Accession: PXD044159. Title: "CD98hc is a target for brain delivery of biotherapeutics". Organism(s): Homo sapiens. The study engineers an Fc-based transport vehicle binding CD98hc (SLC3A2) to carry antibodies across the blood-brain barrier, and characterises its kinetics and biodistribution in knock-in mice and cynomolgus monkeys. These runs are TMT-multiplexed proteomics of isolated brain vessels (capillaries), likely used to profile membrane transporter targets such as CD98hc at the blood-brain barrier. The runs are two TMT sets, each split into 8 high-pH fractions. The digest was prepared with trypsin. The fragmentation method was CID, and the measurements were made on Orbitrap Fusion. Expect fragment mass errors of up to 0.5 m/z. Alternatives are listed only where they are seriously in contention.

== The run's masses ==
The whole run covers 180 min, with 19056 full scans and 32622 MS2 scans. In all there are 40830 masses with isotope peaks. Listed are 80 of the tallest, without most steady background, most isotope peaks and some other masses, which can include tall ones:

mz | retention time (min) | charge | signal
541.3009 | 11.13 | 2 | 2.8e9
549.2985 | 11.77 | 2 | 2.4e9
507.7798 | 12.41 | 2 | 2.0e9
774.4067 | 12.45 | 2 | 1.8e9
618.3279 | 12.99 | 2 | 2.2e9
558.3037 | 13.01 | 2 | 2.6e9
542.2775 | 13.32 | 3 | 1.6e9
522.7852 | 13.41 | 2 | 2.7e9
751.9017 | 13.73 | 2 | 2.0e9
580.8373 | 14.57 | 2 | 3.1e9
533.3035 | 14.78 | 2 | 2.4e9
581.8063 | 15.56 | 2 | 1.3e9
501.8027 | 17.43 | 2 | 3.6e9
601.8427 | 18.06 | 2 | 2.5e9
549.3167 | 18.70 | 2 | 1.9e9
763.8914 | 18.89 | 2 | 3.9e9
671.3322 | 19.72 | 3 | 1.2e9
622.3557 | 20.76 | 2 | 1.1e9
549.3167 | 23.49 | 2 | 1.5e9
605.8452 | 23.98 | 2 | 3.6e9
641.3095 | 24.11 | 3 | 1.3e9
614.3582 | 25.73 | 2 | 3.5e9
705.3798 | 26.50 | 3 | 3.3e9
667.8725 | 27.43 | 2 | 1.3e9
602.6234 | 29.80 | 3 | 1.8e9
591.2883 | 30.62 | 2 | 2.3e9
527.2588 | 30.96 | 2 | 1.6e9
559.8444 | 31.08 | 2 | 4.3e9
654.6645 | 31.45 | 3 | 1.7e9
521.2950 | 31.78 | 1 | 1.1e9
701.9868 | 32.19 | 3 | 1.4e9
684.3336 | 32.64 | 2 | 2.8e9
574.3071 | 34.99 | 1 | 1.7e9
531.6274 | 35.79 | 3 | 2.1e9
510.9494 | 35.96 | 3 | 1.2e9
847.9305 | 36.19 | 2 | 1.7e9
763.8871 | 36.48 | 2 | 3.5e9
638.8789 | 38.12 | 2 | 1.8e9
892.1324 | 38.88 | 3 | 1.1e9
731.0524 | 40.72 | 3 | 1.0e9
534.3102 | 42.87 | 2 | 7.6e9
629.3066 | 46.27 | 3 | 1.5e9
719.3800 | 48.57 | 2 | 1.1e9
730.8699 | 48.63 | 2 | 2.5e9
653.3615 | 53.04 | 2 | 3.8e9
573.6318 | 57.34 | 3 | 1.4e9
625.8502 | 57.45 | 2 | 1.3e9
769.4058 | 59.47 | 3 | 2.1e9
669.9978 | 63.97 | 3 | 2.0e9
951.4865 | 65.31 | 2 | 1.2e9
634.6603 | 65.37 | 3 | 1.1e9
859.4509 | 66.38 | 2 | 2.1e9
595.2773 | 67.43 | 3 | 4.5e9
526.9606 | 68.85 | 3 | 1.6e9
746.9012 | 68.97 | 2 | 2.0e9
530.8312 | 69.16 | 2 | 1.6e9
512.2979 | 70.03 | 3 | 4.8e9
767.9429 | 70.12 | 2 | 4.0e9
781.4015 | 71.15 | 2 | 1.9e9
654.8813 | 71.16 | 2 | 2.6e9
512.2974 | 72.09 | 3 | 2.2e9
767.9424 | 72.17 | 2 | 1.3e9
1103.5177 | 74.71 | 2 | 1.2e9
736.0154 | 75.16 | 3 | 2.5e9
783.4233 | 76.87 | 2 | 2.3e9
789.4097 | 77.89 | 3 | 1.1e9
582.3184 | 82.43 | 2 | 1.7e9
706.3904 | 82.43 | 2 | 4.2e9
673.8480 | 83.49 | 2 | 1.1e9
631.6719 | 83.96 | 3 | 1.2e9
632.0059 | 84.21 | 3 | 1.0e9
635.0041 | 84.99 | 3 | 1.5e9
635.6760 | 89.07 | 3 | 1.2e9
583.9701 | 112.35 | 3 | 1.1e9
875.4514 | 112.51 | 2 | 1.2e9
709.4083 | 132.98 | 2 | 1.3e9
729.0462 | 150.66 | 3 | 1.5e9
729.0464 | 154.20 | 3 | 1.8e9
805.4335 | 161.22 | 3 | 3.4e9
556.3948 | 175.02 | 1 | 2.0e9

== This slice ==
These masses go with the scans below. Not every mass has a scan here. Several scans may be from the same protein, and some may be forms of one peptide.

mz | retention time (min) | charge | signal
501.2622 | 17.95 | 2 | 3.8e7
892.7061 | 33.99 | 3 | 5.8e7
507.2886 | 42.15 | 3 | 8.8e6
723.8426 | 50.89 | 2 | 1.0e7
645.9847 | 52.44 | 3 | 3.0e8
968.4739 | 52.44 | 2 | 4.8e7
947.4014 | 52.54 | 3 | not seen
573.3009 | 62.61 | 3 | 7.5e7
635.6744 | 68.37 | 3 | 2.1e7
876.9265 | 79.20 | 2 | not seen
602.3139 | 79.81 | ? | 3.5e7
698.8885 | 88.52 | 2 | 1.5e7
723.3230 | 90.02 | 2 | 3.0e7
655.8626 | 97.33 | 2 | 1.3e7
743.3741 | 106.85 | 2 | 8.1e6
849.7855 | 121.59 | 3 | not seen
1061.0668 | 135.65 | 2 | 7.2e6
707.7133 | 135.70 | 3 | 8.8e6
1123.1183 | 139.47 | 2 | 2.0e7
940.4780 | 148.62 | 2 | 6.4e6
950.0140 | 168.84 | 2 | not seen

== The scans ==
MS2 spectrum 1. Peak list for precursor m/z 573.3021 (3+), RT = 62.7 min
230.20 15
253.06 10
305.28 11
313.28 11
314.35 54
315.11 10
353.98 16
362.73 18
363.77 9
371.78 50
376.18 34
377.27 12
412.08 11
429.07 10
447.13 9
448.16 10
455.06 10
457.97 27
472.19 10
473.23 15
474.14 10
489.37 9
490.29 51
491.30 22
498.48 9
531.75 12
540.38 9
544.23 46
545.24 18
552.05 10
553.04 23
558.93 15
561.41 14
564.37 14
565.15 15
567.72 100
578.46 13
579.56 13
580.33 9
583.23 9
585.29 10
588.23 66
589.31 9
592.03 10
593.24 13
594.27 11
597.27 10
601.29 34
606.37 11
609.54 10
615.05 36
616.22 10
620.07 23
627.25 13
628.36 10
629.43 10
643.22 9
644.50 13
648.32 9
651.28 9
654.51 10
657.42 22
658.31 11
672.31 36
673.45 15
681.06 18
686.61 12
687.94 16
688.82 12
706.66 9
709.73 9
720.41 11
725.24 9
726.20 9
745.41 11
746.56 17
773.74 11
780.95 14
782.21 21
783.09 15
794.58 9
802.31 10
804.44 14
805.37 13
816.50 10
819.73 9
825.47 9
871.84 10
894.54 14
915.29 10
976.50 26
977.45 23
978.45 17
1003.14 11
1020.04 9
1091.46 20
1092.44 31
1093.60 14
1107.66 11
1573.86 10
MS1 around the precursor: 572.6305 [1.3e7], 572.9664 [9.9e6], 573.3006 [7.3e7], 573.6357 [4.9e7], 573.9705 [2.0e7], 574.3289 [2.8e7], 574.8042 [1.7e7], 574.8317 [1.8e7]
Call: [+229.1629]-AQDLFGDDHNK[+229.1629] 0.99
Protein: Melanotransferrin (MELTF, P08582)
Peak labels:
376.18: y1+
490.29: y2+
627.25: y3+
314.35: y3++
371.78: y4++
457.97: y6++
531.75: y7++
588.23: y8++
544.23: b3+
657.42: b4+
804.44: b5+
976.50: b7+
1091.46: b8+
615.05: b9++
672.31: b10++
473.23: y2-NH3+ or y10+++
377.27: y1+ isotope
491.30: y2+ isotope
545.24: b3+ isotope
658.31: b4+ isotope

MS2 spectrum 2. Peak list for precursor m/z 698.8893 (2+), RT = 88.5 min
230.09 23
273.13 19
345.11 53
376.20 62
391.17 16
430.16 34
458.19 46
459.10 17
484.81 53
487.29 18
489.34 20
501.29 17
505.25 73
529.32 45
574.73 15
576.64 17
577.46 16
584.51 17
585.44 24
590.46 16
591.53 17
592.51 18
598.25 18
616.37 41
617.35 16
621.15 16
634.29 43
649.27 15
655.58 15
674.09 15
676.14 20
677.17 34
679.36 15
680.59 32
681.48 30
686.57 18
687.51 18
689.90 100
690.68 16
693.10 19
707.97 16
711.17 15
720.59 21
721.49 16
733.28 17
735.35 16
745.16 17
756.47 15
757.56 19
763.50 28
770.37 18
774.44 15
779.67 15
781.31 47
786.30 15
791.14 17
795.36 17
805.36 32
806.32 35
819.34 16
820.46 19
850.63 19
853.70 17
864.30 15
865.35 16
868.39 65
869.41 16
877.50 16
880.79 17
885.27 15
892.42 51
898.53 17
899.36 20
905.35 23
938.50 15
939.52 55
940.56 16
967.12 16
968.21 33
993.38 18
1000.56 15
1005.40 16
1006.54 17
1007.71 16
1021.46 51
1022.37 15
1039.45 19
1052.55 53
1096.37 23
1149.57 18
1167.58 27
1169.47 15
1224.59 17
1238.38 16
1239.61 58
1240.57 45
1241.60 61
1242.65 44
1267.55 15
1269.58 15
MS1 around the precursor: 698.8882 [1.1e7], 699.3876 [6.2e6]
Call: [+229.1629]-DLASFEEK[+229.1629] 0.99
Protein: Guanine nucleotide exchange factor DBS (MCF2L, O15068)
Peak labels:
376.20: y1+
505.25: y2+
634.29: y3+
781.31: y4+
391.17: y4++
868.39: y5+
939.52: y6+
1052.55: y7+
345.11: b1+
458.19: b2+
529.32: b3+
616.37: b4+
892.42: b6+
1021.46: b7+
487.29: y2-H2O+
598.25: b4-H2O+
430.16: a2+
501.29: a3+
689.90: prec-H2O++
459.10: b2+ isotope
617.35: b4+ isotope
869.41: y5+ isotope
940.56: y6+ isotope
1022.37: b7+ isotope

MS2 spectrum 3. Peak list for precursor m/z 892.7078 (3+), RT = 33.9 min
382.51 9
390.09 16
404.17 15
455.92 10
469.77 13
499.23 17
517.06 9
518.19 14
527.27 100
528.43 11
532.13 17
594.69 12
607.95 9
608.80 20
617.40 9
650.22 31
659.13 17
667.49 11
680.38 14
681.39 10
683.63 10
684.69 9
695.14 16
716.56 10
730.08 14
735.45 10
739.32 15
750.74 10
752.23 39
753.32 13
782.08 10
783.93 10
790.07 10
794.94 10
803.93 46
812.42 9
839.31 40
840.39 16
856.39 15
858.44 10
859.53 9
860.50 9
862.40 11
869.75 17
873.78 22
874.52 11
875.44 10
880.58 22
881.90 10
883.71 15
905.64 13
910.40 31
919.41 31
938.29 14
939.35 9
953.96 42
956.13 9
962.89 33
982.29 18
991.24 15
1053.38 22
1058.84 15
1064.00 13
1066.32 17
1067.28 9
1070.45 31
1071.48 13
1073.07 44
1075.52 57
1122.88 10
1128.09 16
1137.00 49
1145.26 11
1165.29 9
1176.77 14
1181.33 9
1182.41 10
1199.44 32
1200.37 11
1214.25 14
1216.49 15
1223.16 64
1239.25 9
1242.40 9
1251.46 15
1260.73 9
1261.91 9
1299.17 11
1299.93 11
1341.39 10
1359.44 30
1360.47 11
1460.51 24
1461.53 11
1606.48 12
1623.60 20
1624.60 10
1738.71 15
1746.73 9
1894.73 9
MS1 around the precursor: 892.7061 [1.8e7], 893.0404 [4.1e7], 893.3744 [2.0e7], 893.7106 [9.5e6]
Call: [+229.1629]-C[+57.0215]HPGTGVDYTC[+57.0215]EC[+57.0215]ASGYQGDGR 0.99
Protein: Nidogen-2 (NID2, Q14112)
Peak labels:
404.17: y4+
532.13: y5+
695.14: y6+
752.23: y7+
839.31: y8+
910.40: y9+
455.92: y9++
1070.45: y10+
1199.44: y11+
1359.44: y12+
680.38: y12++
1460.51: y13+
1623.60: y14+
812.42: y14++
869.75: y15++
1894.73: y17+
1075.52: y20++
390.09: b1+
527.27: b2+
469.77: b7++
1216.49: b9+
608.80: b9++
739.32: b11++
803.93: b12++
962.89: b15++
1073.07: b17++
1137.00: b18++
1223.16: b20++
1251.46: b21++
1182.41: y11-NH3+
794.94: b12-H2O++
953.96: b15-H2O++
1064.00: b17-H2O++
1128.09: b18-H2O++
499.23: a2+
919.41: y16++ or b14++
1053.38: b8+ or y10-NH3+
1738.71: y15+ or a13+
528.43: b2+ isotope
753.32: y7+ isotope
840.39: y8+ isotope
1071.48: y10+ isotope
1200.37: y11+ isotope
1360.47: y12+ isotope
1461.53: y13+ isotope
1624.60: y14+ isotope

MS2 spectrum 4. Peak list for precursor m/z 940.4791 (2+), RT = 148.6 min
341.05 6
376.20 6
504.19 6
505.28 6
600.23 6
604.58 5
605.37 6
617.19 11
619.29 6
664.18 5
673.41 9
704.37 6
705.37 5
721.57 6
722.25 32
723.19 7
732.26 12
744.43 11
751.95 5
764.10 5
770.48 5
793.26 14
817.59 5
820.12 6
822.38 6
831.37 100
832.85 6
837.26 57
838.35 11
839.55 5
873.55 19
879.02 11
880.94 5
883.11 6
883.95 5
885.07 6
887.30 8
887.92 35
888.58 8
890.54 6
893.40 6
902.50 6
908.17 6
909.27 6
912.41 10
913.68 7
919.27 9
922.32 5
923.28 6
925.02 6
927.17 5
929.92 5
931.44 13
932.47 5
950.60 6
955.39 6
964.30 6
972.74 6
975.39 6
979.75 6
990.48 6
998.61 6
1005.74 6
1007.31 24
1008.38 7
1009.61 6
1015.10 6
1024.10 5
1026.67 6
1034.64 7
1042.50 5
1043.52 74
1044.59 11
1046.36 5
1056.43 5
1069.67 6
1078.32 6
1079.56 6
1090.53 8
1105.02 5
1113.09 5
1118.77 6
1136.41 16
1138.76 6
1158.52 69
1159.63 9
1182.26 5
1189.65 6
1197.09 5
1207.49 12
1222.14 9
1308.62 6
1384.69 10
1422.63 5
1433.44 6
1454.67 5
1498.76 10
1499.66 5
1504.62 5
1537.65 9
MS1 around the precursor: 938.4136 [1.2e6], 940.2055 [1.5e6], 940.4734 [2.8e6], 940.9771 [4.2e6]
Call: [+229.1629]-ITQTAEGLDPENYLS 0.99
Protein: Nidogen-2 (NID2, Q14112)
Peak labels:
722.25: y6+
837.26: y7+
1007.31: y9+
1136.41: y10+
1207.49: y11+
1308.62: y12+
1537.65: y14+
673.41: b4+
744.43: b5+
873.55: b6+
1043.52: b8+
1158.52: b9+
1384.69: b11+
1498.76: b12+
704.37: y6-H2O+
990.48: y9-NH3+
912.41: b7-H2O+
902.50: a7+
931.44: prec-H2O++
723.19: y6+ isotope
838.35: y7+ isotope
1008.38: y9+ isotope
1044.59: b8+ isotope
1159.63: b9+ isotope
1499.66: b12+ isotope

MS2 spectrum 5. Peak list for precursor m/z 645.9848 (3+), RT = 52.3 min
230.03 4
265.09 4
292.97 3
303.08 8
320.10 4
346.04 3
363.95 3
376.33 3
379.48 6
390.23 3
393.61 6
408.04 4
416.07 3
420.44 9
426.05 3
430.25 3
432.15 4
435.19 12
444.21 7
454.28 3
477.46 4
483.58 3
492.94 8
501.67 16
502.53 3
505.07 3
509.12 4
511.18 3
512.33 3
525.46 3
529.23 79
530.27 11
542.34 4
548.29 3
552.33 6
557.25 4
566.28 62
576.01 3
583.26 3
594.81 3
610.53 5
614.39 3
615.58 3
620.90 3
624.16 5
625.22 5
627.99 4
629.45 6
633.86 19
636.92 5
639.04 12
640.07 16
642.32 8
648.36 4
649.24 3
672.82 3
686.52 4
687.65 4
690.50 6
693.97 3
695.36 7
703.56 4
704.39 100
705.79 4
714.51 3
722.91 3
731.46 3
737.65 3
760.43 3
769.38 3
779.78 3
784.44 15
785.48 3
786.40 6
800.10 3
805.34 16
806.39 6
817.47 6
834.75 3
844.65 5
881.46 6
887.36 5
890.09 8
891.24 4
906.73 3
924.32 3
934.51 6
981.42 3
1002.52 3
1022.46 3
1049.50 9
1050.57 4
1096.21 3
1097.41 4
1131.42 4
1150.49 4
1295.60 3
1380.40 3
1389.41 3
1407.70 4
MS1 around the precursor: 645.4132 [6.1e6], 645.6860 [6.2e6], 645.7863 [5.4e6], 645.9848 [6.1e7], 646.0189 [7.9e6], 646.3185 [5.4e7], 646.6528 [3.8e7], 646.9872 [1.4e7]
Call: [+229.1629]-HSGQFTDEYLPEQR 0.99
Protein: Nidogen-2 (NID2, Q14112)
Peak labels:
303.08: y2+
432.15: y3+
529.23: y4+
642.32: y5+
805.34: y6+
934.51: y7+
1049.50: y8+
1150.49: y9+
454.28: b2+
786.40: b5+
887.36: b6+
1002.52: b7+
501.67: b7++
1131.42: b8+
566.28: b8++
704.39: b10++
881.46: b13++
769.38: b5-NH3+
435.19: b6-H2O++
639.04: b9-H2O++
640.07: prec-H2O+++
530.27: y4+ isotope
806.39: y6+ isotope
1050.57: y8+ isotope

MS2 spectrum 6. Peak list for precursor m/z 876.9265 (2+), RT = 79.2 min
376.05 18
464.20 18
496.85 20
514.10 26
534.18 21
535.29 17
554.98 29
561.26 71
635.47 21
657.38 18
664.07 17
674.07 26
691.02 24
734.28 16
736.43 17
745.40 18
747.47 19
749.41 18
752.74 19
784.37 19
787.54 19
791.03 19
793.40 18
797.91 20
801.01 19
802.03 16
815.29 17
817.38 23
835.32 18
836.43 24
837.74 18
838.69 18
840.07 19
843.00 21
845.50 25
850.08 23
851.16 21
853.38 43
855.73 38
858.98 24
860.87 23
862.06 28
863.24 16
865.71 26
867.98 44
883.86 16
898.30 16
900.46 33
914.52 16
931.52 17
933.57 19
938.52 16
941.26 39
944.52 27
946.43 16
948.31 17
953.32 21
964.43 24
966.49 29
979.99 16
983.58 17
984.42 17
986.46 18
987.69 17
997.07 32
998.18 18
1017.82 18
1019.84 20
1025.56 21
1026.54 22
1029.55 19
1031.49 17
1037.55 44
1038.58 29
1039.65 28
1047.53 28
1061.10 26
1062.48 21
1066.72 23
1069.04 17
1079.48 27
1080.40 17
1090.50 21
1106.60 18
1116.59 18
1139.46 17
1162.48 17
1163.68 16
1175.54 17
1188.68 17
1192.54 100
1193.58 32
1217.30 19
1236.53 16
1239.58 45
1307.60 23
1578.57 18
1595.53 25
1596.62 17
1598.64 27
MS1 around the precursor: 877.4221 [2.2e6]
Call: [+229.1629]-SEDYELLC[+57.0215]PNGAR 0.99
Protein: Melanotransferrin (MELTF, P08582)
Peak labels:
900.46: y8+
1029.55: y9+
1192.54: y10+
1307.60: y11+
561.26: b3+
853.38: b5+
966.49: b6+
1079.48: b7+
1239.58: b8+
1175.54: y10-NH3+
835.32: b5-H2O+
867.98: prec-H2O++
1080.40: b7+ isotope
1193.58: y10+ isotope

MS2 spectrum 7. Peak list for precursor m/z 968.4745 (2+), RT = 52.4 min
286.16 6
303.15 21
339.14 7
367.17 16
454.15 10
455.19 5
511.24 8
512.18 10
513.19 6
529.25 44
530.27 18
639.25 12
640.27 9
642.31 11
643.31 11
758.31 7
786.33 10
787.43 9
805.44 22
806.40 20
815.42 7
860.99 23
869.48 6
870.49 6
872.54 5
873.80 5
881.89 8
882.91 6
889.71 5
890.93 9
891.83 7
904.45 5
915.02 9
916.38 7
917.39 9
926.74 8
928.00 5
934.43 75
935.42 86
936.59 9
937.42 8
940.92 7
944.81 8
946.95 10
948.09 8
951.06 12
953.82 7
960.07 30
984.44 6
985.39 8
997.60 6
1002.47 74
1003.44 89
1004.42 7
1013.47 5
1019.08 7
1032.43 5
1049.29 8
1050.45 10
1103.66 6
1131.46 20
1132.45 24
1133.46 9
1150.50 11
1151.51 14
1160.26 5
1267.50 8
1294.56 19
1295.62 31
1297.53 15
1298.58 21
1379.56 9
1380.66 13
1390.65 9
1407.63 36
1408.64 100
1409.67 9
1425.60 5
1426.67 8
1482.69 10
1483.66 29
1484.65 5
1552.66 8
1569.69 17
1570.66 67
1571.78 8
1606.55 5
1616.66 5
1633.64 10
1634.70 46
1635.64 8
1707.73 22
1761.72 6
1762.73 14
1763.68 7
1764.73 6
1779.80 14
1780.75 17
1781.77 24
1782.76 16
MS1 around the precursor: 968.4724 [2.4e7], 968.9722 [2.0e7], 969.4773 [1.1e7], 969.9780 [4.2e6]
Same neutral mass as scan 5, at another charge and at about the same time. The peaks in common include that scan's b7+, b8+, y2+, y4+, y5+, y6+, y7+ and y9+.
Call: [+229.1629]-HSGQFTDEYLPEQR 0.99
Protein: Nidogen-2 (NID2, Q14112)
Peak labels:
303.15: y2+
529.25: y4+
642.31: y5+
805.44: y6+
934.43: y7+
1150.50: y9+
1297.53: y10+
1425.60: y11+
1482.69: y12+
1569.69: y13+
367.17: b1+
454.15: b2+
511.24: b3+
639.25: b4+
786.33: b5+
1002.47: b7+
1131.46: b8+
1294.56: b9+
1407.63: b10+
1633.64: b12+
1761.72: b13+
286.16: y2-NH3+
512.18: y4-NH3+
916.38: y7-H2O+
917.39: y7-NH3+
1032.43: y8-NH3+
1408.64: y11-NH3+
1552.66: y13-NH3+
869.48: b6-H2O+
984.44: b7-H2O+
985.39: b7-NH3+
1390.65: b10-NH3+
1616.66: b12-NH3+
339.14: a1+
758.31: a5+
530.27: y4+ isotope
1409.67: y11-NH3+ isotope

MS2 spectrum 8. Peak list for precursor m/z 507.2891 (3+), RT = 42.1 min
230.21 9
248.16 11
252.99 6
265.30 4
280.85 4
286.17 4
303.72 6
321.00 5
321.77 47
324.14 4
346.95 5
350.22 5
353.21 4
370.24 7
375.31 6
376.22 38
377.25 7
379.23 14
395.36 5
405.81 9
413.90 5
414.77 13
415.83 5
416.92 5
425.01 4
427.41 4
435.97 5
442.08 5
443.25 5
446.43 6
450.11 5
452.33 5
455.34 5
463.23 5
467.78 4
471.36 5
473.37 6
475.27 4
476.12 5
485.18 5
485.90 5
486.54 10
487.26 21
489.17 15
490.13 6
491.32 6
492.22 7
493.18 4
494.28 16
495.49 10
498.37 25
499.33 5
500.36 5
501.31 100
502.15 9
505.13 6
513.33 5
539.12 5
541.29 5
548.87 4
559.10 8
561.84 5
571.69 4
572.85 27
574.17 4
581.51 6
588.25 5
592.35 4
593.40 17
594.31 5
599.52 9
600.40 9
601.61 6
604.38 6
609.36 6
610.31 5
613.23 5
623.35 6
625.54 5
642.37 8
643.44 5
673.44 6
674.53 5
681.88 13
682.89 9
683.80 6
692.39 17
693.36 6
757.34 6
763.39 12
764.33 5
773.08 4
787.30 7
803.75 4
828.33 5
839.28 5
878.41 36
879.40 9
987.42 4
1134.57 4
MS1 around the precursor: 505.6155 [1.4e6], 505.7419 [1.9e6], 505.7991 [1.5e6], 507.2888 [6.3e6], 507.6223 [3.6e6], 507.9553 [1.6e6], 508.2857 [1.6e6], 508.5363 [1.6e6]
Call: [+229.1629]-YTVVADHEK[+229.1629] 0.99
Protein: Guanine nucleotide exchange factor DBS (MCF2L, O15068)
Peak labels:
376.22: y1+
642.37: y3+
321.77: y3++
757.34: y4+
379.23: y4++
828.33: y5+
414.77: y5++
494.28: b2+
593.40: b3+
692.39: b4+
763.39: b5+
878.41: b6+
572.85: b8++
487.26: y2-H2O+
405.81: y5-H2O++
501.31: prec-H2O+++
377.25: y1+ isotope
594.31: b3+ isotope
693.36: b4+ isotope
764.33: b5+ isotope
879.40: b6+ isotope

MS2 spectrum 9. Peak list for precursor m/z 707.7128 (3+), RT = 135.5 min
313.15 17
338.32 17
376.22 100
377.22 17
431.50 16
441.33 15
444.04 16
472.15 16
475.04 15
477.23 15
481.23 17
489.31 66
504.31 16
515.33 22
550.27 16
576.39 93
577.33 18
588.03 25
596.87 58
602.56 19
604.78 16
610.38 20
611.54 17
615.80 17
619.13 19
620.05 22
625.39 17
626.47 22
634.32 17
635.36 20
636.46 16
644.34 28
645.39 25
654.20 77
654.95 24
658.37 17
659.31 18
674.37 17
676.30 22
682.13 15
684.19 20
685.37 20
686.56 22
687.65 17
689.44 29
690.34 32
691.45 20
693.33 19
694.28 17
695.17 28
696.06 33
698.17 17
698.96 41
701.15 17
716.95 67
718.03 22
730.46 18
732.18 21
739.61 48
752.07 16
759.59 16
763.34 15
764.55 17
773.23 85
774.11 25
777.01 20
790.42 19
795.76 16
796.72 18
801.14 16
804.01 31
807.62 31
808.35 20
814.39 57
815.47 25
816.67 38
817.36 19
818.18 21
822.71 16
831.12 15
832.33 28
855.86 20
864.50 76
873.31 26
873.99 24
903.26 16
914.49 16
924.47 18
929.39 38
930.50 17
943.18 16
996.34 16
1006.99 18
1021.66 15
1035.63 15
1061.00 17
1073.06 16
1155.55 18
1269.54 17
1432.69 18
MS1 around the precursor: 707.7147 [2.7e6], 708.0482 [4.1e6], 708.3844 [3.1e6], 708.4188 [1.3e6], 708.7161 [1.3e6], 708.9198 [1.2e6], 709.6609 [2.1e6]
Call: ITQTAEGLDPENYLSIK[+229.1629] 0.99
Protein: Nidogen-2 (NID2, Q14112)
Peak labels:
376.22: y1+
489.31: y2+
576.39: y3+
689.44: y4+
596.87: y8++
654.20: y9++
739.61: y11++
804.01: y12++
515.33: b5+
644.34: b6+
814.39: b8+
929.39: b9+
1155.55: b11+
1269.54: b12+
635.36: b12++
1432.69: b13+
716.95: b13++
773.23: b14++
816.67: b15++
873.31: b16++
864.50: b16-H2O++
377.22: y1+ isotope
577.33: y3+ isotope
815.47: b8+ isotope
930.50: b9+ isotope

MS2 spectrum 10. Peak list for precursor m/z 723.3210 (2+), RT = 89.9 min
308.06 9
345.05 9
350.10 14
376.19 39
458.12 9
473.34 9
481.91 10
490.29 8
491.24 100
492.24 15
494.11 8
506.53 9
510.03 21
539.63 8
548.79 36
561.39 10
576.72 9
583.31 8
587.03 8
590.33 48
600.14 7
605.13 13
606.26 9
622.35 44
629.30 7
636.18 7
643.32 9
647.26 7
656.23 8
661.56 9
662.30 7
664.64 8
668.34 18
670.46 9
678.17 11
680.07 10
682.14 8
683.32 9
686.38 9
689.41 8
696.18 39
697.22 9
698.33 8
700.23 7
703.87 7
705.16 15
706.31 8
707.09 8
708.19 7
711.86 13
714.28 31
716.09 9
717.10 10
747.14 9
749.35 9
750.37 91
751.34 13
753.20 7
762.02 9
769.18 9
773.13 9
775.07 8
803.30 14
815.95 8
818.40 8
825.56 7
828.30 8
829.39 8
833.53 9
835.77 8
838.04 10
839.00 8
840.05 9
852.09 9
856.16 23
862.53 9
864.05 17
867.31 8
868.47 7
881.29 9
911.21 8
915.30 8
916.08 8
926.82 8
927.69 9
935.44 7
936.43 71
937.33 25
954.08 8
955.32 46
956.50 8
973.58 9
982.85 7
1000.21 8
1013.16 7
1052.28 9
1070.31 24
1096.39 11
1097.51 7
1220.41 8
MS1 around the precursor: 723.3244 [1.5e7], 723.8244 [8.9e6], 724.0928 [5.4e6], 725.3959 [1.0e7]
Call: SDFC[+57.0215]WC[+57.0215]VDK[+229.1629] 0.99
Protein: Nidogen-2 (NID2, Q14112)
Peak labels:
376.19: y1+
491.24: y2+
590.33: y3+
750.37: y4+
936.43: y5+
1096.39: y6+
548.79: y6++
622.35: y7++
350.10: b3+
510.03: b4+
696.18: b5+
856.16: b6+
955.32: b7+
1070.31: b8+
678.17: b5-H2O+
1052.28: b8-H2O+
714.28: prec-H2O++
492.24: y2+ isotope
697.22: b5+ isotope
751.34: y4+ isotope
937.33: y5+ isotope
956.50: b7+ isotope
1097.51: y6+ isotope

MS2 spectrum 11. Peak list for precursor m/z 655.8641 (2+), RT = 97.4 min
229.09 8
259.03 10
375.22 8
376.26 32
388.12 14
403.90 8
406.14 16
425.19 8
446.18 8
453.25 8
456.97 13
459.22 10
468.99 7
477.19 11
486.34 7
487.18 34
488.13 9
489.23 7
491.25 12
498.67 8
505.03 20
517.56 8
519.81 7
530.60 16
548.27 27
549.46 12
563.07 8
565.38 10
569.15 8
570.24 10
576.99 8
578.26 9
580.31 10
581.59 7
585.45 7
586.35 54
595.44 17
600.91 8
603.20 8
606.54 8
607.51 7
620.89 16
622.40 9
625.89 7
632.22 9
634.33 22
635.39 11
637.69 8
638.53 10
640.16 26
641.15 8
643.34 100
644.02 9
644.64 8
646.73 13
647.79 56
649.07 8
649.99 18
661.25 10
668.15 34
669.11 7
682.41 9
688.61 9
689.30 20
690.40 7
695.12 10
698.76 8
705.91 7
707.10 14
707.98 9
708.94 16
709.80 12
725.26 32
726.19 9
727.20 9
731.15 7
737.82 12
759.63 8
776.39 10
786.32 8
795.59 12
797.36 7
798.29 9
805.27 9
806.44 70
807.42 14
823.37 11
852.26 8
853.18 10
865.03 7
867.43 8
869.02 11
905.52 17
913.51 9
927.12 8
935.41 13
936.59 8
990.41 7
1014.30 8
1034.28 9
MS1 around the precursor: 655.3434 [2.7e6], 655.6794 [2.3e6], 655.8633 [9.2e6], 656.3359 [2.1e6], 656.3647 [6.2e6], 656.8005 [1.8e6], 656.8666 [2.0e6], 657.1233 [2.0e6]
Call: EFEVYGPIK[+229.1629] 0.99
Protein: U1 small nuclear ribonucleoprotein 70 kDa (SNRNP70, P08621)
Peak labels:
376.26: y1+
586.35: y3+
643.34: y4+
806.44: y5+
403.90: y5++
905.52: y6+
453.25: y6++
406.14: b3+
668.15: b5+
725.26: b6+
935.41: b8+
259.03: b2-H2O+
388.12: b3-H2O+
487.18: b4-H2O+
646.73: prec-H2O++
647.79: prec-NH3++
488.13: b4-H2O+ isotope
669.11: b5+ isotope
726.19: b6+ isotope
807.42: y5+ isotope
936.59: b8+ isotope

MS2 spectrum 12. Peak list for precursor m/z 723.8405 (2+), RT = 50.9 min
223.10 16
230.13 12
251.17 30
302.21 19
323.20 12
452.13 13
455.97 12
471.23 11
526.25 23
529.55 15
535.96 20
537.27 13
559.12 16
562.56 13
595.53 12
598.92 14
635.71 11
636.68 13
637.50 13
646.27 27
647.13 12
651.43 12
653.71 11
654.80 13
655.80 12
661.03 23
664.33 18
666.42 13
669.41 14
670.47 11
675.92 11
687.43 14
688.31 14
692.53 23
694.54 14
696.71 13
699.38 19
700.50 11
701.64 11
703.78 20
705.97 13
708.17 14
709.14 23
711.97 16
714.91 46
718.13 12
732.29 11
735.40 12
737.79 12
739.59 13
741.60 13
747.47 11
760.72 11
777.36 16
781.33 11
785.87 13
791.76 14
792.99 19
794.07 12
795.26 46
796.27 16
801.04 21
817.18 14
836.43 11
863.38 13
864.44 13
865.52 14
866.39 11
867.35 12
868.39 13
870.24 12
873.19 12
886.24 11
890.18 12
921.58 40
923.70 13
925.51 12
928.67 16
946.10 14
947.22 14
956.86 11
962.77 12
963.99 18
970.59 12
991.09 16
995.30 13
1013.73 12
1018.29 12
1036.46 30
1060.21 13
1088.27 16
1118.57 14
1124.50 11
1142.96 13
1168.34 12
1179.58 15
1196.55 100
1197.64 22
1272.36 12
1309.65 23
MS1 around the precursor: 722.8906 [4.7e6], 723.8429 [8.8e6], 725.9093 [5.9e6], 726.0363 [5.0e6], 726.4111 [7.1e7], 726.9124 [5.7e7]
Call: HLC[+57.0215]DQFSAEIAR 0.99
Protein: Guanine nucleotide exchange factor DBS (MCF2L, O15068)
Peak labels:
559.12: y5+
646.27: y6+
921.58: y8+
1036.46: y9+
1196.55: y10+
598.92: y10++
1309.65: y11+
251.17: b2+
526.25: b4+
1088.27: b9+
870.24: b7-H2O+
223.10: a2+
714.91: prec-H2O++
647.13: y6+ isotope
1197.64: y10+ isotope

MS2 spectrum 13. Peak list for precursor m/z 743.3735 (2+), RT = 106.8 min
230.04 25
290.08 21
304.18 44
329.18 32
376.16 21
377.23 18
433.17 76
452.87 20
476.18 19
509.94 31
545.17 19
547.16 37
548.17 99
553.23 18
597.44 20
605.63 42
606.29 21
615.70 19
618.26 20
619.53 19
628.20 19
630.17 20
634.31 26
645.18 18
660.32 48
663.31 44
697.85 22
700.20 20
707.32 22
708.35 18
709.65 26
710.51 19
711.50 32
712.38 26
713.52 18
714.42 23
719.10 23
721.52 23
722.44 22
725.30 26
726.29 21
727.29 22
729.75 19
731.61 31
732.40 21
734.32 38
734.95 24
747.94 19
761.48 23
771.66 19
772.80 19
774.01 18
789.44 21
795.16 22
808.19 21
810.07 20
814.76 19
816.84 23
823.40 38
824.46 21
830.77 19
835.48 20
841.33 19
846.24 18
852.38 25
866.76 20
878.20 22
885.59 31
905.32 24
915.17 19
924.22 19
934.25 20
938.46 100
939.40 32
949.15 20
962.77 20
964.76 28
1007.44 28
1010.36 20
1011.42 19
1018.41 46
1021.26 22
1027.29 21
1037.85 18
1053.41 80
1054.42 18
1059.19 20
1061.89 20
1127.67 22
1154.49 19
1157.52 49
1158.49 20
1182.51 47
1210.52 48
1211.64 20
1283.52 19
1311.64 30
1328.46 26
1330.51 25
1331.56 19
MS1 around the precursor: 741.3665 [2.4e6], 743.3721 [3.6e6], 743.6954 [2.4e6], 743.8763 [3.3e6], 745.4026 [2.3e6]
Call: [+229.1629]-VFALYN[+0.9840]DEER 0.99
Protein: Nidogen-2 (NID2, Q14112)
Peak labels:
304.18: y2+
433.17: y3+
548.17: y4+
663.31: y5+
939.40: y7+
1010.36: y8+
1157.52: y9+
329.18: b1+
476.18: b2+
547.16: b3+
660.32: b4+
823.40: b5+
938.46: b6+
1053.41: b7+
1182.51: b8+
1311.64: b9+
645.18: y5-H2O+
734.32: prec-H2O++
824.46: b5+ isotope
1054.42: b7+ isotope
1158.49: y9+ isotope

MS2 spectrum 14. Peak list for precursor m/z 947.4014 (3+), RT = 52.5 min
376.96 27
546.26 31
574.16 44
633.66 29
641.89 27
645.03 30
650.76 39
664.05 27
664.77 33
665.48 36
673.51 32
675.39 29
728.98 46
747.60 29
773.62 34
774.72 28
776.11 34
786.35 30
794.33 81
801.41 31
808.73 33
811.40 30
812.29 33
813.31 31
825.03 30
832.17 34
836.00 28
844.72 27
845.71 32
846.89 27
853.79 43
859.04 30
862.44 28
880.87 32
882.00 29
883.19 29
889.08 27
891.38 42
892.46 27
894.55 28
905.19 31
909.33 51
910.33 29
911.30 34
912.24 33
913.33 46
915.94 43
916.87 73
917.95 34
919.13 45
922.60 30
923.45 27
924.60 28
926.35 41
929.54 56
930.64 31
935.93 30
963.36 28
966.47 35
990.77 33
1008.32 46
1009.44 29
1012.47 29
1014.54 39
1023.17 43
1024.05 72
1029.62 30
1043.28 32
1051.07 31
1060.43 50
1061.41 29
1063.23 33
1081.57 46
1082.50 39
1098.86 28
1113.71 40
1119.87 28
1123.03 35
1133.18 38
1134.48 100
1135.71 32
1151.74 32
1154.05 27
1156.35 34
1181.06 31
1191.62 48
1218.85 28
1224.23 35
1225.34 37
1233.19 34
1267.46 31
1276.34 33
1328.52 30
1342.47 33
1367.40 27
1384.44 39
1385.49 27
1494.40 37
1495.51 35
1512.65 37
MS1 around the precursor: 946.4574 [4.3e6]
Call: [+229.1629]-AC[+57.0215]LPGYAGDGHQC[+57.0215]TDVDEC[+57.0215]SENR 0.99
Protein: Nidogen-2 (NID2, Q14112)
Peak labels:
794.33: y6+
909.33: y7+
1008.32: y8+
1384.44: y11+
1512.65: y12+
853.79: y14++
911.30: y15++
574.16: b3+
891.38: b6+
1134.48: b9+
1328.52: b11+
664.77: b11++
728.98: b12++
808.73: b13++
916.87: b15++
966.47: b16++
1024.05: b17++
1367.40: y11-NH3+
844.72: y14-H2O++
546.26: a3+
892.46: b6+ isotope
910.33: y7+ isotope
1009.44: y8+ isotope
1385.49: y11+ isotope

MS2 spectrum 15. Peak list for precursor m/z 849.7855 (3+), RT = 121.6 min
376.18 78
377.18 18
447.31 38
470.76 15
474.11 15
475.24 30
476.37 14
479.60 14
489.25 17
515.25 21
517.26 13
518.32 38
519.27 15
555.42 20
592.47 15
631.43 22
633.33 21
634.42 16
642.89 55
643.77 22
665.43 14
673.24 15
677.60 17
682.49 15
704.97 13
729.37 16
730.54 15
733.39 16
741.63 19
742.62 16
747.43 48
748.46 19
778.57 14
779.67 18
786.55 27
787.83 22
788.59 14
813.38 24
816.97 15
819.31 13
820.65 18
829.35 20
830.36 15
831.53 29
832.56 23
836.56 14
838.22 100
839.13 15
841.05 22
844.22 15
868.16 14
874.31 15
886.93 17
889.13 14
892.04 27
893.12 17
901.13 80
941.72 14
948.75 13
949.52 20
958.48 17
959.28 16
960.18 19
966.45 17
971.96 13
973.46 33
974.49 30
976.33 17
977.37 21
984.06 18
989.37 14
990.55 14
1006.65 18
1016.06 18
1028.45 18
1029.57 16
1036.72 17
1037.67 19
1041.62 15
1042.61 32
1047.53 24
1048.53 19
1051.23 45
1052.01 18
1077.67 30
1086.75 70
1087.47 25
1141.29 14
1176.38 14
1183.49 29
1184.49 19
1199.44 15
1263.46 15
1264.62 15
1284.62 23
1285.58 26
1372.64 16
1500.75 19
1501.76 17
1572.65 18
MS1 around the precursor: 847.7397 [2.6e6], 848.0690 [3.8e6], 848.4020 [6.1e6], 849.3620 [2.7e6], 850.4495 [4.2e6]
Call: [+229.1629]-LVIEEC[+57.0215]PLTSEAQTNDAAK[+229.1629] 0.99
Protein: Raftlin-2 (RFTN2, Q52LD8)
Peak labels:
376.18: y1+
447.31: y2+
518.32: y3+
633.33: y4+
747.43: y5+
976.33: y7+
1047.53: y8+
787.83: y13++
868.16: y14++
555.42: b3+
813.38: b5+
973.46: b6+
1284.62: b9+
642.89: b9++
1500.75: b11+
786.55: b12++
901.13: b14++
1051.23: b17++
1086.75: b18++
729.37: y5-H2O+
892.04: b14-H2O++
1077.67: b18-H2O++
958.48: y7-H2O+ or b15++
377.18: y1+ isotope
519.27: y3+ isotope
748.46: y5+ isotope
1048.53: y8+ isotope
1501.76: b11+ isotope

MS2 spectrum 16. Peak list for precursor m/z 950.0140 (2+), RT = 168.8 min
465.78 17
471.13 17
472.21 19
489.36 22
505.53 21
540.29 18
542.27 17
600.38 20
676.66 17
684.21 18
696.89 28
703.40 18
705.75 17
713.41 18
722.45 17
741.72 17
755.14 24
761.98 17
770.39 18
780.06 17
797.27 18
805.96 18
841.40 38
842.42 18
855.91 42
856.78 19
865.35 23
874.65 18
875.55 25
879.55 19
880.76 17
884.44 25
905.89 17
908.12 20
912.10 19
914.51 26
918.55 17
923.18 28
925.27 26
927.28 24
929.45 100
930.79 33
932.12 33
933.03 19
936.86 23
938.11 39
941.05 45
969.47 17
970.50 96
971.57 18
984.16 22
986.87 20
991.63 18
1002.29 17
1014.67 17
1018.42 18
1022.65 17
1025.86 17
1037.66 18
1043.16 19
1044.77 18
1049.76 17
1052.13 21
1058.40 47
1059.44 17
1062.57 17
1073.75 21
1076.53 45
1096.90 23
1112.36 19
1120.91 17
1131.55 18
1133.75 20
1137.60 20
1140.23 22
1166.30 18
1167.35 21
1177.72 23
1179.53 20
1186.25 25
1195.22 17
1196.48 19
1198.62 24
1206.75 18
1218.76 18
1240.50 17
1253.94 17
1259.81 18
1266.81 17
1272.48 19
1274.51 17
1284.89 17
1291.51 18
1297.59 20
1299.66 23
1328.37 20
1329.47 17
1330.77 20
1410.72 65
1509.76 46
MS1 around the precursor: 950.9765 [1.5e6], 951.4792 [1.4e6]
Call: [+229.1629]-AGLELGAEPETIVNSGL 0.99
Protein: Nidogen-2 (NID2, Q14112)
Peak labels:
703.40: y7+
929.45: y9+
1058.40: y10+
1299.66: y13+
600.38: b4+
713.41: b5+
770.39: b6+
841.40: b7+
970.50: b8+
1196.48: b10+
1297.59: b11+
1410.72: b12+
1509.76: b13+
472.21: y5-NH3+
471.13: b3+ or y5-H2O+
941.05: prec-H2O++
842.42: b7+ isotope
971.57: b8+ isotope
1059.44: y10+ isotope

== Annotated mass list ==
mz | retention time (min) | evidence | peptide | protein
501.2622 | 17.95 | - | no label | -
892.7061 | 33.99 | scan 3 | [+229.1629]-C[+57.0215]HPGTGVDYTC[+57.0215]EC[+57.0215]ASGYQGDGR | NID2
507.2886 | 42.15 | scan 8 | [+229.1629]-YTVVADHEK[+229.1629] | MCF2L
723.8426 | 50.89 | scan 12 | HLC[+57.0215]DQFSAEIAR | MCF2L
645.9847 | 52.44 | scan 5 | [+229.1629]-HSGQFTDEYLPEQR | NID2
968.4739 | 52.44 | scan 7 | [+229.1629]-HSGQFTDEYLPEQR | NID2
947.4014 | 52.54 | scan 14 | [+229.1629]-AC[+57.0215]LPGYAGDGHQC[+57.0215]TDVDEC[+57.0215]SENR | NID2
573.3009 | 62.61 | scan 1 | [+229.1629]-AQDLFGDDHNK[+229.1629] | MELTF
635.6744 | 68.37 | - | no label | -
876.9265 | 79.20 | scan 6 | [+229.1629]-SEDYELLC[+57.0215]PNGAR | MELTF
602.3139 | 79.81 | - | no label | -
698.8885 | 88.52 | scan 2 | [+229.1629]-DLASFEEK[+229.1629] | MCF2L
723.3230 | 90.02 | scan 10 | SDFC[+57.0215]WC[+57.0215]VDK[+229.1629] | NID2
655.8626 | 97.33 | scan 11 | EFEVYGPIK[+229.1629] | SNRNP70
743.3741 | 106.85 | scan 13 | [+229.1629]-VFALYN[+0.9840]DEER | NID2
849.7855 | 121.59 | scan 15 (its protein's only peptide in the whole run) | [+229.1629]-LVIEEC[+57.0215]PLTSEAQTNDAAK[+229.1629] | RFTN2 (rests on one peptide)
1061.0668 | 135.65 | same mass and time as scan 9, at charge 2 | ITQTAEGLDPENYLSIK[+229.1629] | NID2
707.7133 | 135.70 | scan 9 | ITQTAEGLDPENYLSIK[+229.1629] | NID2
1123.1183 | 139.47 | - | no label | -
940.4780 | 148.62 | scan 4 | [+229.1629]-ITQTAEGLDPENYLS | NID2
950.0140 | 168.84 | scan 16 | [+229.1629]-AGLELGAEPETIVNSGL | NID2

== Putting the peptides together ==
- Scans 1 and 6: 2 peptides of Melanotransferrin (MELTF, P08582). These scans cover residues 596-608 and 645-655 of its 738 residues.
- Scans 2, 8 and 12: 3 peptides of Guanine nucleotide exchange factor DBS (MCF2L, O15068). These scans cover residues 393-400, 438-449 and 1060-1068 of its 1137 residues.
- Scans 3, 4, 5, 7, 9, 10, 13, 14 and 16: 8 peptides of Nidogen-2 (NID2, Q14112). These scans cover residues 629-645, 729-738, 776-797, 878-900, 1058-1066, 1169-1185 and 1344-1357 of its 1375 residues.